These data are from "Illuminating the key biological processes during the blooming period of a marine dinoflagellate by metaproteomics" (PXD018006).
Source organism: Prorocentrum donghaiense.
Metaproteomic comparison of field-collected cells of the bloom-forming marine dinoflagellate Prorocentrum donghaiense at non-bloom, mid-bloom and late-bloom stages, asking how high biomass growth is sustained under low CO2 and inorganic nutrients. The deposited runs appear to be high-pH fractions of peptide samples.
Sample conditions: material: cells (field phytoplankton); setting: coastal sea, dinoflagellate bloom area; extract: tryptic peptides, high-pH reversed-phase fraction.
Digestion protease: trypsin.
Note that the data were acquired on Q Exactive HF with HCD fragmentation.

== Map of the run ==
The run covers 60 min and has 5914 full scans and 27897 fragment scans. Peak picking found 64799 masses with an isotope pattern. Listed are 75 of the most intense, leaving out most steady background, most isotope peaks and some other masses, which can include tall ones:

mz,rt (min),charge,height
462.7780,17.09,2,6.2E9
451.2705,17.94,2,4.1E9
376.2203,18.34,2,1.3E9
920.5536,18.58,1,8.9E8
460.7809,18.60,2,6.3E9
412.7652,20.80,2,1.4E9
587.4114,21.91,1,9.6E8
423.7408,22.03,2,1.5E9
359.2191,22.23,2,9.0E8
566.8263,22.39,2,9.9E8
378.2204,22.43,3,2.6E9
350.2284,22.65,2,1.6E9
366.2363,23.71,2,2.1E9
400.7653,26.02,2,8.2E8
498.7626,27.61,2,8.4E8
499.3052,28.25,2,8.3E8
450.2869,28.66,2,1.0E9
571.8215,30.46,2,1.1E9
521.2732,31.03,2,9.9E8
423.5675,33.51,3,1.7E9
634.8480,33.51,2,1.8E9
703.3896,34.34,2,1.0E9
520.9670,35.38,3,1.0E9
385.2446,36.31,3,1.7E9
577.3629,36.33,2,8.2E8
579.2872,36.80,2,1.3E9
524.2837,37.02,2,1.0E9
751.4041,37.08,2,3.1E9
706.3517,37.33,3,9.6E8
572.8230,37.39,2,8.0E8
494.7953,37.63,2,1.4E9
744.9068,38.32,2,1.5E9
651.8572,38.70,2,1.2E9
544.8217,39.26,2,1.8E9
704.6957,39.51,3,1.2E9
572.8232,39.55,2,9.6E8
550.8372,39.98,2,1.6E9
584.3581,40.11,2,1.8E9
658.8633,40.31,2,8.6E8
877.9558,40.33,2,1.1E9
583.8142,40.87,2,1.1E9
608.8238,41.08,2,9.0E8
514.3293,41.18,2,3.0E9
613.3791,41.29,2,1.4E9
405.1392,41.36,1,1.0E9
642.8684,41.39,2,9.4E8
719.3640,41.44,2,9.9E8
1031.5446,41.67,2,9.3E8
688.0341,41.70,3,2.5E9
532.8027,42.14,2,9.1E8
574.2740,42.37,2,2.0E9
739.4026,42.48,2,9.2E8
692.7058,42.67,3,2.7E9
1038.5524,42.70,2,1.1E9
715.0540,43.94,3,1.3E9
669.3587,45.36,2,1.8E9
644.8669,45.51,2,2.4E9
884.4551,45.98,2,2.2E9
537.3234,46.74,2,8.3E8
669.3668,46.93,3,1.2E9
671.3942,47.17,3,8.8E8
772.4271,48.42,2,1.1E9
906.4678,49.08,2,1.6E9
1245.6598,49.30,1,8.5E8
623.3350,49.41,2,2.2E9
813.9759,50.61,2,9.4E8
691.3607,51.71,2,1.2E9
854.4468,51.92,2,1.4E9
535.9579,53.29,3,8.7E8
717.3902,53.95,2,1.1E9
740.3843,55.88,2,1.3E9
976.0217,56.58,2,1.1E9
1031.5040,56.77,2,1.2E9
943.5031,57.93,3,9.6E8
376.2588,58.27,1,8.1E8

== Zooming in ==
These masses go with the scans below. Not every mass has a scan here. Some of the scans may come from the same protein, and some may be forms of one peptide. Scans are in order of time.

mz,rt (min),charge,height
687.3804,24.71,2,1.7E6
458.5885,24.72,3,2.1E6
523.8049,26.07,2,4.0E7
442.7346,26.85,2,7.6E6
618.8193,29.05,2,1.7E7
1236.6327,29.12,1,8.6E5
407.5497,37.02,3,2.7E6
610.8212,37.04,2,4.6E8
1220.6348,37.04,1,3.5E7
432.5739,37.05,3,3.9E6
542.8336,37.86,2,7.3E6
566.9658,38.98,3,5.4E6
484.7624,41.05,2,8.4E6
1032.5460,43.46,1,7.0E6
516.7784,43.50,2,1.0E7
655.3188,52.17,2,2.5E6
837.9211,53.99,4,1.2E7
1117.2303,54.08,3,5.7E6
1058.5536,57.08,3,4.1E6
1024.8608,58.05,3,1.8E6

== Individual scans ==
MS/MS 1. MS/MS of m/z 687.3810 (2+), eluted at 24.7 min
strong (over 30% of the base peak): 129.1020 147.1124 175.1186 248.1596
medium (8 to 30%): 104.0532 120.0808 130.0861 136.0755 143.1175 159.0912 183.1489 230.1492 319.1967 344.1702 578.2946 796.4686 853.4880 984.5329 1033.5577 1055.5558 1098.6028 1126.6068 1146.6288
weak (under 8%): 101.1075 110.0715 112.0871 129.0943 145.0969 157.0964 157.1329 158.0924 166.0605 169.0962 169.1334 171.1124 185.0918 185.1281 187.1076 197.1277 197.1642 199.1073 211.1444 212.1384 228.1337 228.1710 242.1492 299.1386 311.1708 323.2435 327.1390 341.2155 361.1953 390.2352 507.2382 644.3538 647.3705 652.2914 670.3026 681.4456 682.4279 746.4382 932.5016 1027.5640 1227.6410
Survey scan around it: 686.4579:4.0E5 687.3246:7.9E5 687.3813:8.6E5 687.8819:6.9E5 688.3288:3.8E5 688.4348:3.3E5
Annotated peaks:
immonium K 101.1075
immonium M 104.0532
immonium R-NH3 112.0871
y_1-H2O 129.1020
y_1-NH3 130.0861
y_1 147.1124
y_2-H2O 230.1492
y_2 248.1596
y_3 319.1967
y_4 390.2352
y_6 578.2946
b_6 681.4456
b_7 796.4686
b_8 853.4880
b_9 984.5329
a_10 1027.5640
b_10 1055.5558
a_11 1098.6028
b_11 1126.6068
b_12 1227.6410
Leading candidate: RILIANN[+0.9840]GMAATK (90%); RILIAN[+0.9840]NGMAATK (5%)

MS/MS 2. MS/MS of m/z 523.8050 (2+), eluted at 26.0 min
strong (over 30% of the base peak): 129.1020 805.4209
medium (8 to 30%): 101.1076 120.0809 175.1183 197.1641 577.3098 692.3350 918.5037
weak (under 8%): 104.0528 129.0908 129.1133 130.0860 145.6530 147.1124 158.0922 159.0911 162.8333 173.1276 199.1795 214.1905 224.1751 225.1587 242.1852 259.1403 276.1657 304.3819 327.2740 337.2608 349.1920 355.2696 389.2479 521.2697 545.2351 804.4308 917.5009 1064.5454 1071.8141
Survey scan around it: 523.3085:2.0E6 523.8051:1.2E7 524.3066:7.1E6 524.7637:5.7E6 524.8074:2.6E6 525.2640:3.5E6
Annotated peaks:
a_1 101.1076
immonium M 104.0528
immonium R 129.1133
y_1-NH3 158.0922
y_1 175.1183
a_2 214.1905
b_2-H2O 224.1751
b_2-NH3 225.1587
b_2 242.1852
y_2-NH3 259.1403
y_2 276.1657
a_3 327.2740
b_3-H2O 337.2608
b_3 355.2696
y_3 389.2479
y_5 577.3098
y_6 692.3350
y_7 805.4209
y_8 918.5037
Leading candidate: KLIDGMITR (99%)

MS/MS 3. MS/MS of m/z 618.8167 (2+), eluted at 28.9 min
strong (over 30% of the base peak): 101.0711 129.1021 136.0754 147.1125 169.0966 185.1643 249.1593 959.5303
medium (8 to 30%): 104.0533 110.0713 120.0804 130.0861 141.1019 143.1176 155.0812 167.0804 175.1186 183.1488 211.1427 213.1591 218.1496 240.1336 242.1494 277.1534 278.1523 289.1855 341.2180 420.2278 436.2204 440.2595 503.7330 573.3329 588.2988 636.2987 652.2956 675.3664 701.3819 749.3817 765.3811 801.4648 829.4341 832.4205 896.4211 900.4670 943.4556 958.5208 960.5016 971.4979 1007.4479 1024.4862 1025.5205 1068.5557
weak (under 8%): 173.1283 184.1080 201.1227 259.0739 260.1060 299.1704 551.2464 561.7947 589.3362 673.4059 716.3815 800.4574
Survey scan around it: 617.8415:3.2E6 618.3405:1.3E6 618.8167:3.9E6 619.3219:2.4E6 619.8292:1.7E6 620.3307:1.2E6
Annotated peaks:
immonium Q 101.0711
immonium M 104.0533
y_1-H2O 129.1021
y_1-NH3 130.0861
y_1 147.1125
a_2 185.1643
y_2-NH3 201.1227
b_2 213.1591
y_2 218.1496
y_3 289.1855
b_3 341.2180
y_4 436.2204
y_9-H2O²⁺ 503.7330
y_5 551.2464
y_6-CH4SO 588.2988
y_6 652.2956
y_7-CH4SO 701.3819
y_7 765.3811
y_8-CH4SO 832.4205
y_8 896.4211
y_9-NH3 1007.4479
y_9 1024.4862
Leading candidate: VIQMLTDM[+15.9949]AAK (98%)

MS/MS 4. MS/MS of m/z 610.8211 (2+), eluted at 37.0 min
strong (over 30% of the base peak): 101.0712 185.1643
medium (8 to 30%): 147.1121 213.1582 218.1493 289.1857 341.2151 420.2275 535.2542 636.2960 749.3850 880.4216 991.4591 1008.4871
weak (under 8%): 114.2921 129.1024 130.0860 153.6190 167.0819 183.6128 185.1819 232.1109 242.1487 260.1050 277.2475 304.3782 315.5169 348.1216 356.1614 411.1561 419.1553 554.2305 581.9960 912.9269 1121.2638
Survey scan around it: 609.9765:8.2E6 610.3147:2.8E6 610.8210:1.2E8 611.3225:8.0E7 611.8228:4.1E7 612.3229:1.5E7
Compared with scan 3, this peptide measures about 15.99 Da lighter. The peaks in common include that scan's b_2, b_3, y_1, y_2 and y_3. Moved by the same mass: scan 3's y_4 to 420.2275, y_5 to 535.2542, y_6 to 636.2960, y_7 to 749.3850, y_8 to 880.4216.
Annotated peaks:
immonium Q 101.0712
y_1-H2O 129.1024
y_1-NH3 130.0860
y_1 147.1121
a_2 185.1643
b_2 213.1582
y_2 218.1493
int(QM-CO) 232.1109
int(IQ) 242.1487
int(QM) 260.1050
y_3 289.1857
b_3 341.2151
int(TDM) 348.1216
int(TDMA) 419.1553
y_4 420.2275
y_5 535.2542
y_6 636.2960
y_7 749.3850
y_8 880.4216
y_9-NH3 991.4591
y_9 1008.4871
Leading candidate: VIQMLTDMAAK (99%)

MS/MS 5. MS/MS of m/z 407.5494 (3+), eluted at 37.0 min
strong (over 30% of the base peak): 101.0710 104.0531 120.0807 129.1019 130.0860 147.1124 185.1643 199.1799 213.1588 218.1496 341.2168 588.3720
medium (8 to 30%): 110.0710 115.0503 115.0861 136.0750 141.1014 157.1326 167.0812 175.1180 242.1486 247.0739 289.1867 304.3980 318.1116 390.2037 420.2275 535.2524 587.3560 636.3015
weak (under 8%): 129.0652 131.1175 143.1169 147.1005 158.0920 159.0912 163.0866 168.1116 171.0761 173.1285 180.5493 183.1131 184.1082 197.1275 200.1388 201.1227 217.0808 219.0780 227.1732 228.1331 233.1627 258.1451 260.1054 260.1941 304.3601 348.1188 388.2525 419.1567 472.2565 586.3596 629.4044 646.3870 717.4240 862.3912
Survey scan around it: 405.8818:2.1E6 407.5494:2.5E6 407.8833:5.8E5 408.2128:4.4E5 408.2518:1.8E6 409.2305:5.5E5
The same neutral mass as scan 4, in a different charge state and at about the same time. Shared peaks include scan 4's b_2, b_3, y_1, y_2, y_3, y_4, y_5 and y_6.
Annotated peaks:
immonium Q 101.0710
immonium M 104.0531
y_1-H2O 129.1019
y_1-NH3 130.0860
y_1 147.1124
a_2 185.1643
y_2-H2O 200.1388
y_2-NH3 201.1227
b_2 213.1588
int(TD) 217.0808
y_2 218.1496
int(DM-CO) 219.0780
int(IQ) 242.1486
int(DM) 247.0739
int(QM) 260.1054
y_3 289.1867
int(DMA) 318.1116
b_3 341.2168
int(TDM) 348.1188
int(TDMA) 419.1567
y_4 420.2275
b_4 472.2565
y_5 535.2524
y_6 636.3015
Leading candidate: VIQMLTDMAAK (99%)

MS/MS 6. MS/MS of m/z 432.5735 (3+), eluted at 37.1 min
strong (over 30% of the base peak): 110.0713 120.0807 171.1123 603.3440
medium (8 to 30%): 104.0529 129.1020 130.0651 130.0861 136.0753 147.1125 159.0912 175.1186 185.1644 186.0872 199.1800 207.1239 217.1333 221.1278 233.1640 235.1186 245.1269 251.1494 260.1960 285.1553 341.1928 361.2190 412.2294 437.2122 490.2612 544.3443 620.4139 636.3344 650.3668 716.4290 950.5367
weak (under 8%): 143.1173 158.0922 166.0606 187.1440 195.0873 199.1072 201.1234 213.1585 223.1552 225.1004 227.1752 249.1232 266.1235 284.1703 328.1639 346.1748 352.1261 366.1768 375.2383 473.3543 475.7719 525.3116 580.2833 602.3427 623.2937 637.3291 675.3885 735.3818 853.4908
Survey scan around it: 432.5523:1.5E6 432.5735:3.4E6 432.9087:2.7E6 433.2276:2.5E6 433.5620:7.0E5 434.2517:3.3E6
Annotated peaks:
immonium H 110.0713
immonium F 120.0807
y_1-NH3 158.0922
a_2 171.1123
y_1 175.1186
b_2 199.1072
int(LL-CO) 199.1800
int(PH-CO) 207.1239
int(TF-CO) 221.1278
int(HL-CO) 223.1552
int(LL) 227.1752
int(PH) 235.1186
y_2-NH3 245.1269
int(TF) 249.1232
int(HL) 251.1494
b_3-H2O 328.1639
b_3 346.1748
y_3 361.2190
y_8²⁺ 475.7719
y_4 490.2612
b_5 580.2833
y_5 603.3440
y_6 716.4290
y_7 853.4908
y_8 950.5367
Leading candidate: PTFPHLLEVSR (99%)

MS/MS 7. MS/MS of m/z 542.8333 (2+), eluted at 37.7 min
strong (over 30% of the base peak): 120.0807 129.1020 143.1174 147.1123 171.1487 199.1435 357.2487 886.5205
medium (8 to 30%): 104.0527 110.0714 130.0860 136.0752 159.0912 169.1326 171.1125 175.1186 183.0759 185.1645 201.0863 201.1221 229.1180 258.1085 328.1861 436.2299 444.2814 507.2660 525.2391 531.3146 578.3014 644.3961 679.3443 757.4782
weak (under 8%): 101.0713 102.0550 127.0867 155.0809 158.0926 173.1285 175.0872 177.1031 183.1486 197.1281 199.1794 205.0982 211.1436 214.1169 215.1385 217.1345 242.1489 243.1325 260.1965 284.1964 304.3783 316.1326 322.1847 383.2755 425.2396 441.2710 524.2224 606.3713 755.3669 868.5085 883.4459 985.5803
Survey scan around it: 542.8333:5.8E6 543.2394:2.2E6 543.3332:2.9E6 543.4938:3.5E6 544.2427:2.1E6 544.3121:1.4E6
Annotated peaks:
immonium E 102.0550
y_1-H2O 129.1020
y_1-NH3 130.0860
y_1 147.1123
a_2 171.1487
int(LS-CO) 173.1285
int(PL-CO) 183.1486
b_2 199.1435
int(LS) 201.1221
int(PL) 211.1436
int(EL-CO) 215.1385
int(VE) 229.1180
int(EL) 243.1325
y_2 260.1965
b_3 328.1861
y_3 357.2487
b_4 441.2710
y_4 444.2814
y_5 531.3146
y_6 644.3961
y_7 757.4782
y_8-H2O 868.5085
y_8 886.5205
y_9 985.5803
Leading candidate: VVELLSSPLK (99%)

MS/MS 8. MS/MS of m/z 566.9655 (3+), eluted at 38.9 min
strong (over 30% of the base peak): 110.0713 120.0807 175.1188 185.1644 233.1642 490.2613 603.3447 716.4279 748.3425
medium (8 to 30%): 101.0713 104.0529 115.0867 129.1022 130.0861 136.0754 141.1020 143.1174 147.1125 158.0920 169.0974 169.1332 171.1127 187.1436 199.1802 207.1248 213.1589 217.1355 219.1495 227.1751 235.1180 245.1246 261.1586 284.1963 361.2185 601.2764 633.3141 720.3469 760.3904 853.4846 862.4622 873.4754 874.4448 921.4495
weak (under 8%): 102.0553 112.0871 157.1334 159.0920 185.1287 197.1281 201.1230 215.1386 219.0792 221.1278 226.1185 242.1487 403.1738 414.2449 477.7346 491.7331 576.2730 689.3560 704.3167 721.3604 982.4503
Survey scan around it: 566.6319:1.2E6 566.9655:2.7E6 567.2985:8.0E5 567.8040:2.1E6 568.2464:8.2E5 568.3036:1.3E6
Annotated peaks:
immonium E 102.0553
immonium M 104.0529
immonium H 110.0713
immonium R-NH3 112.0871
immonium F 120.0807
y_1-NH3 158.0920
y_1 175.1188
int(LL-CO) 199.1802
int(PH-CO) 207.1248
a_2 219.0792
int(LL) 227.1751
int(PH) 235.1180
y_2-NH3 245.1246
y_3 361.2185
b_3 403.1738
y_4 490.2613
b_8²⁺ 491.7331
b_5 601.2764
y_5 603.3447
y_6 716.4279
a_6 720.3469
b_6 748.3425
y_7 853.4846
b_8 982.4503
Leading candidate: DMRPTFPHLLEVSR via the M+1 peak (99%)

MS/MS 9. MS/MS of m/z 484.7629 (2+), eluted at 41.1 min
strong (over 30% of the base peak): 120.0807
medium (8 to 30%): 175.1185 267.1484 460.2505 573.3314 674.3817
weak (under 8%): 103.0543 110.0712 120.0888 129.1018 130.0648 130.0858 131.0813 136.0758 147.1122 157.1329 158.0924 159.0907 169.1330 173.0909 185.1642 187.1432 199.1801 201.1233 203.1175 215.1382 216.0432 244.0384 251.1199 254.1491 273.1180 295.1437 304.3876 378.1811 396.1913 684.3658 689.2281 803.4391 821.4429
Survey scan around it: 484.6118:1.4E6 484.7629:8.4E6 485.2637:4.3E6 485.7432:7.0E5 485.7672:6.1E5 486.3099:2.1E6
Annotated peaks:
immonium F 120.0807
y_1-NH3 158.0924
y_1 175.1185
int(TL-CO) 187.1432
int(TL) 215.1382
a_2 267.1484
y_2-NH3 273.1180
b_2 295.1437
b_3-H2O 378.1811
b_3 396.1913
y_4 460.2505
y_5 573.3314
y_6 674.3817
y_7-H2O 803.4391
y_7 821.4429
Leading candidate: FFTLGLDR (99%)

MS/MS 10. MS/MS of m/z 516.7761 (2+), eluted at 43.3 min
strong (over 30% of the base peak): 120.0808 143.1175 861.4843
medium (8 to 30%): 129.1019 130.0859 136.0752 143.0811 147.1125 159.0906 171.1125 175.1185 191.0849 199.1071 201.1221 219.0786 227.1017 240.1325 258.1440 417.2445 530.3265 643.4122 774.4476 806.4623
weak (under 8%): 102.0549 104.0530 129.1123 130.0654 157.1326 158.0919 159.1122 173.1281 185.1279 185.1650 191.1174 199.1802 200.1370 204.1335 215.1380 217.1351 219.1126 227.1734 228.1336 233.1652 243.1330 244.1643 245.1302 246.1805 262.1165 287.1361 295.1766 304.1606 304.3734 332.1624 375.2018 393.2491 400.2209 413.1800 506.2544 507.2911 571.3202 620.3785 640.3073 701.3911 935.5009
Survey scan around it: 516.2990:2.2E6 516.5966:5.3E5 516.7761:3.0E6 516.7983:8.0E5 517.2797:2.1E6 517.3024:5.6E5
Annotated peaks:
immonium E 102.0549
immonium F 120.0808
y_1-H2O 129.1019
y_1-NH3 130.0859
y_1 147.1125
immonium W 159.0906
a_2 199.1071
b_2 227.1017
y_2 246.1805
int(LNF) 375.2018
y_3 393.2491
b_3 413.1800
y_4 507.2911
y_5 620.3785
b_5 640.3073
y_6 806.4623
y_7 935.5009
Leading candidate: PEWLNFVK (98%)

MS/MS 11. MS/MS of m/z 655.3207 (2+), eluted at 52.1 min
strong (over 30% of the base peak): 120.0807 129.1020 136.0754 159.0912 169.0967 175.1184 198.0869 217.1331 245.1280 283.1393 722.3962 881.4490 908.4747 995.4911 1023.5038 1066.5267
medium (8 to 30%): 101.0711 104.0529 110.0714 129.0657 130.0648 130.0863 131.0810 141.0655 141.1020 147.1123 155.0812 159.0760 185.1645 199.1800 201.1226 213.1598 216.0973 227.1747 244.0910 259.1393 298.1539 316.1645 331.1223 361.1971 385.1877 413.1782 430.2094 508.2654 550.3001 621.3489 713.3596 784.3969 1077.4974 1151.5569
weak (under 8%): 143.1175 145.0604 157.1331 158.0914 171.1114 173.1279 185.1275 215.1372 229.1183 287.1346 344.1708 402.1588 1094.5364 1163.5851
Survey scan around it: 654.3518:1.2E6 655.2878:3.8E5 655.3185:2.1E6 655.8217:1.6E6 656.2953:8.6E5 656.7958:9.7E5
Annotated peaks:
int(GA-CO) 101.0711
immonium F 120.0807
int(GA) 129.0657
a_2 131.0810
b_2-H2O 141.0655
int(SG) 145.0604
y_1-NH3 158.0914
b_2 159.0760
immonium W 159.0912
y_1 175.1184
b_3-H2O 198.0869
int(TL) 215.1372
b_3 216.0973
int(GAD) 244.0910
a_4 259.1393
b_4 287.1346
int(SGAD) 331.1223
y_2-NH3 344.1708
y_2 361.1971
b_5 402.1588
y_3 508.2654
y_4 621.3489
y_5 722.3962
y_6 908.4747
y_7 1023.5038
y_8 1094.5364
y_9 1151.5569
Leading candidate: ASGADWTLFWR (99%)

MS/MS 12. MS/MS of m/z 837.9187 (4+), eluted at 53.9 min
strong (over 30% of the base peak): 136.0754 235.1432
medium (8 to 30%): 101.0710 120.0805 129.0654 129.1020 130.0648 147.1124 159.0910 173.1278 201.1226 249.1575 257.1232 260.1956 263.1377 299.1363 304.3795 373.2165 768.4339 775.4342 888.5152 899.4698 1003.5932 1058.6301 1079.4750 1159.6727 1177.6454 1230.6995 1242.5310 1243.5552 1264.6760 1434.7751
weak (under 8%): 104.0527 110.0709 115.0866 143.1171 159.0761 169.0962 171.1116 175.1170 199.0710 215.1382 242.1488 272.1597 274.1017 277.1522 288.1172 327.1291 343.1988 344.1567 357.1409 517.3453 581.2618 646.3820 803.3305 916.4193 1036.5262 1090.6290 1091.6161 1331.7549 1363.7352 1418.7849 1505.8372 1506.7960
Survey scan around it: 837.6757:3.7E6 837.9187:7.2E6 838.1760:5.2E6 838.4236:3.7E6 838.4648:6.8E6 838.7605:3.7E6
Annotated peaks:
immonium Q 101.0710
immonium M 104.0527
immonium F 120.0805
y_1-H2O 129.1020
immonium Y 136.0754
y_1 147.1124
int(AAV) 242.1488
int(ITG) 272.1597
int(GES) 274.1017
int(TGE) 288.1172
y_4 517.3453
y_5 646.3820
b_7 803.3305
y_7-H2O 888.5152
b_8 916.4193
y_8 1003.5932
b_9 1079.4750
y_9 1090.6290
y_10 1177.6454
b_10 1242.5310
y_11 1264.6760
y_12 1363.7352
y_13 1434.7751
y_14 1505.8372
Leading candidate: MKEGQNDIYYITGESIAAVSSSPFLETLRK via the M+1 peak (90%)

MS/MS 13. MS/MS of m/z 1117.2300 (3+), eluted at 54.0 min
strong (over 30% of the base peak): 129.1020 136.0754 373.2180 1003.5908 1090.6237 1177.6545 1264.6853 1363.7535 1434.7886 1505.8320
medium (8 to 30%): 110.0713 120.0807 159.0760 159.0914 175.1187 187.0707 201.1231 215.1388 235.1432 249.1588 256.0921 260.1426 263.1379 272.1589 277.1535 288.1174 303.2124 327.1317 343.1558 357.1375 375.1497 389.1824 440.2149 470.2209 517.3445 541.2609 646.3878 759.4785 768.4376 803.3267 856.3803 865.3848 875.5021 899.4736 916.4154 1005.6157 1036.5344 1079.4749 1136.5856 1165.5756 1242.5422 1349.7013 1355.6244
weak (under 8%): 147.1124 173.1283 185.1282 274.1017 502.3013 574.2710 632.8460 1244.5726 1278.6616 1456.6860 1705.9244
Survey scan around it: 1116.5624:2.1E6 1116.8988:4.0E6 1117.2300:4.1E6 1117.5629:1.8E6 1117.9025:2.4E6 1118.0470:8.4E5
Annotated peaks:
immonium F 120.0807
y_1-H2O 129.1020
immonium Y 136.0754
y_1 147.1124
int(TG) 159.0760
int(SI-CO) 173.1283
int(IA) 185.1282
int(EG) 187.0707
int(SI) 201.1231
int(IT) 215.1388
int(IY-CO) 249.1588
int(GES-H2O) 256.0921
b_2 260.1426
int(ITG) 272.1589
int(GES) 274.1017
int(IY) 277.1535
int(TGE) 288.1174
y_2 303.2124
int(YY) 327.1317
int(TGES) 375.1497
b_3 389.1824
int(IYY) 440.2149
y_8²⁺ 502.3013
y_4 517.3445
int(YYIT) 541.2609
b_5 574.2710
y_11²⁺ 632.8460
y_5 646.3878
y_6 759.4785
b_7 803.3267
b_15-H2O²⁺ 856.3803
b_15²⁺ 865.3848
b_8 916.4154
y_8 1003.5908
b_9 1079.4749
y_9 1090.6237
y_10 1177.6545
b_10 1242.5422
y_11 1264.6853
b_11 1355.6244
y_12 1363.7535
y_13 1434.7886
b_12 1456.6860
y_14 1505.8320
y_16 1705.9244
Leading candidate: MKEGQNDIYYITGESIAAVSSSPFLETLRK via the M+2 peak (99%)

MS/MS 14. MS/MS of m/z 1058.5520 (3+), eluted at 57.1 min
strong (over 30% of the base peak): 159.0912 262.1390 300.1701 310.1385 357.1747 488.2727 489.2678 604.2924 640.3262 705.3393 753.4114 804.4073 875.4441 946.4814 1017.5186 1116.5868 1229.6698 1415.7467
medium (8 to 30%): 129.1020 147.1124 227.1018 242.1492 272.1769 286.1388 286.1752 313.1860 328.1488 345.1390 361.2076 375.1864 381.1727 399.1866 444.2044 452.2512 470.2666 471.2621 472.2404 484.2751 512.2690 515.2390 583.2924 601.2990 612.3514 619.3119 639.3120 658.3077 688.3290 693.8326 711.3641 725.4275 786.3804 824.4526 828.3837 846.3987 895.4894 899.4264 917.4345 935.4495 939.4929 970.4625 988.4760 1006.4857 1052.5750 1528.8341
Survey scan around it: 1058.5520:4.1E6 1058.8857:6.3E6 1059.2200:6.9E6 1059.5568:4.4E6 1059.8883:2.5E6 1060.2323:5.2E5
Annotated peaks:
y_1-H2O 129.1020
y_1 147.1124
immonium W 159.0912
int(PE) 227.1018
int(LQ) 242.1492
y_2 262.1390
int(LW-CO) 272.1769
b_3-H2O 286.1388
int(TAL) 286.1752
int(LW) 300.1701
int(PET-H2O) 310.1385
int(ALQ) 313.1860
int(PET) 328.1488
int(TDQ) 345.1390
b_4-H2O 357.1747
y_3 361.2076
b_4 375.1864
int(APET) 399.1866
int(VTDQ) 444.2044
y_4-NH3 472.2404
b_5 488.2727
y_4 489.2678
int(PETAL) 512.2690
b_6-H2O 601.2990
y_5 604.2924
b_6 619.3119
int(PETALQ) 640.3262
b_7-H2O 688.3290
y_6 705.3393
y_7 804.4073
b_9-H2O 846.3987
y_8 875.4441
b_10-H2O 917.4345
b_10 935.4495
y_9 946.4814
b_11-H2O 988.4760
b_11 1006.4857
y_10 1017.5186
y_11 1116.5868
y_12 1229.6698
y_13 1415.7467
y_14 1528.8341
Leading candidate: TTTALMSSAAAPETALQLWLVAAAVTDQVDK (99%)

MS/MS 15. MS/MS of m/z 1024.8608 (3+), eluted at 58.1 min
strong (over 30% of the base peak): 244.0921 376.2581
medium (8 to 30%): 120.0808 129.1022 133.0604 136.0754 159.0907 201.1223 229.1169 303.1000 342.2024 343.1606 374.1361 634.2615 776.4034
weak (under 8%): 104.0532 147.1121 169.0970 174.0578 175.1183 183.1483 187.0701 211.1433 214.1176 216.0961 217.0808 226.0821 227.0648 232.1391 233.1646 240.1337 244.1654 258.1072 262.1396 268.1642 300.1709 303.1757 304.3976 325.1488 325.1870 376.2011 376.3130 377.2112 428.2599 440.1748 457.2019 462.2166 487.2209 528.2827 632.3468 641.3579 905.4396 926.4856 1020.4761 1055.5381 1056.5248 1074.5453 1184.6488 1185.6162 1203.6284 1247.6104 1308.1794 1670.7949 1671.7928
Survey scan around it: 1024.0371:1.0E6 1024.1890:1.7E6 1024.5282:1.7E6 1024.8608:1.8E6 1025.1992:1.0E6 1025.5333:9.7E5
Annotated peaks:
immonium F 120.0808
immonium W 159.0907
y_1 175.1183
a_2 201.1223
b_2 229.1169
y_2 232.1391
y_3 303.1757
b_3 342.2024
int(NLD) 343.1606
b_4 528.2827
b_5 641.3579
y_7 776.4034
y_8 905.4396
y_9 1020.4761
y_11 1247.6104
Leading candidate: DLIWLLFDTSLLTSGFNLDEPTQFAGR via the M+3 peak (90%)

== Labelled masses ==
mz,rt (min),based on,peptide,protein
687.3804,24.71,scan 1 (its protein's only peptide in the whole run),RILIANN[+0.9840]GMAATK (site uncertain),Acetyl-CoA carboxylase (A0ABN9XVH8) (rests on one peptide)
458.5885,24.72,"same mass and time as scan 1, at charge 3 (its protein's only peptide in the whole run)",RILIANN[+0.9840]GMAATK (site uncertain),Acetyl-CoA carboxylase (A0ABN9XVH8) (rests on one peptide)
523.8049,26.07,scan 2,KLIDGMITR,Uncharacterized protein (A0ABN9T960)
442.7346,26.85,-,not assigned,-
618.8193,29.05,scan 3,VIQMLTDM[+15.9949]AAK,Uncharacterized protein (A0ABN9T960)
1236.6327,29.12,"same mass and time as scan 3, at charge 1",VIQMLTDM[+15.9949]AAK,Uncharacterized protein (A0ABN9T960)
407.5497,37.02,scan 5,VIQMLTDMAAK,Uncharacterized protein (A0ABN9T960)
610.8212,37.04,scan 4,VIQMLTDMAAK,Uncharacterized protein (A0ABN9T960)
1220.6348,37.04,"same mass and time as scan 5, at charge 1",VIQMLTDMAAK,Uncharacterized protein (A0ABN9T960)
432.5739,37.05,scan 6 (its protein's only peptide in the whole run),PTFPHLLEVSR,Acetyl-CoA carboxylase (A0ABN9XVH8) (rests on one peptide)
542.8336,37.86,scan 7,VVELLSSPLK,Selenoprotein O (A0ABN9U719)
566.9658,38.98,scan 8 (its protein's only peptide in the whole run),DMRPTFPHLLEVSR via the M+1 peak,Acetyl-CoA carboxylase (A0ABN9XVH8) (rests on one peptide)
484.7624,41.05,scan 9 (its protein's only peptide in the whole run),FFTLGLDR,Pre-mRNA-splicing factor 38 (A0ABN9UH63) (rests on one peptide)
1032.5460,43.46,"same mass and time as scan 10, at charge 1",PEWLNFVK,a variant or close relative of Histidine kinase/HSP90-like ATPase domain-containing protein (A0ABN9QPX7)
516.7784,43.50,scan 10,PEWLNFVK,a variant or close relative of Histidine kinase/HSP90-like ATPase domain-containing protein (A0ABN9QPX7)
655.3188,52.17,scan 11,ASGADWTLFWR,Selenoprotein O (A0ABN9U719)
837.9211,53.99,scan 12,MKEGQNDIYYITGESIAAVSSSPFLETLRK via the M+1 peak,Histidine kinase/HSP90-like ATPase domain-containing protein (A0ABN9QPX7)
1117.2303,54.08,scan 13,MKEGQNDIYYITGESIAAVSSSPFLETLRK via the M+2 peak,Histidine kinase/HSP90-like ATPase domain-containing protein (A0ABN9QPX7)
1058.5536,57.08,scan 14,TTTALMSSAAAPETALQLWLVAAAVTDQVDK,Selenoprotein O (A0ABN9U719)
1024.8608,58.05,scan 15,DLIWLLFDTSLLTSGFNLDEPTQFAGR via the M+3 peak,Histidine kinase/HSP90-like ATPase domain-containing protein (A0ABN9QPX7)

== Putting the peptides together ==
- Scans 1, 6 and 8: 3 peptides of Acetyl-CoA carboxylase (PCOR1329_LOCUS80210, A0ABN9XVH8, Prorocentrum cordatum). These scans cover residues 146-158 and 1238-1251 of its 1628 residues.
- Scans 2, 3, 4 and 5: 2 peptides of Uncharacterized protein (PCOR1329_LOCUS36823, A0ABN9T960, Prorocentrum cordatum). These scans cover residues 76-86 and 452-460 of its 762 residues.
- Scans 7, 11 and 14: 3 peptides of Selenoprotein O (PCOR1329_LOCUS45659, A0ABN9U719, Prorocentrum cordatum). These scans cover residues 31-40, 205-235 and 1044-1054 of its 1177 residues.
- Scans 10, 12, 13 and 15: 3 peptides of Histidine kinase/HSP90-like ATPase domain-containing protein (PCOR1329_LOCUS13902, A0ABN9QPX7, Prorocentrum cordatum) or of its close relatives.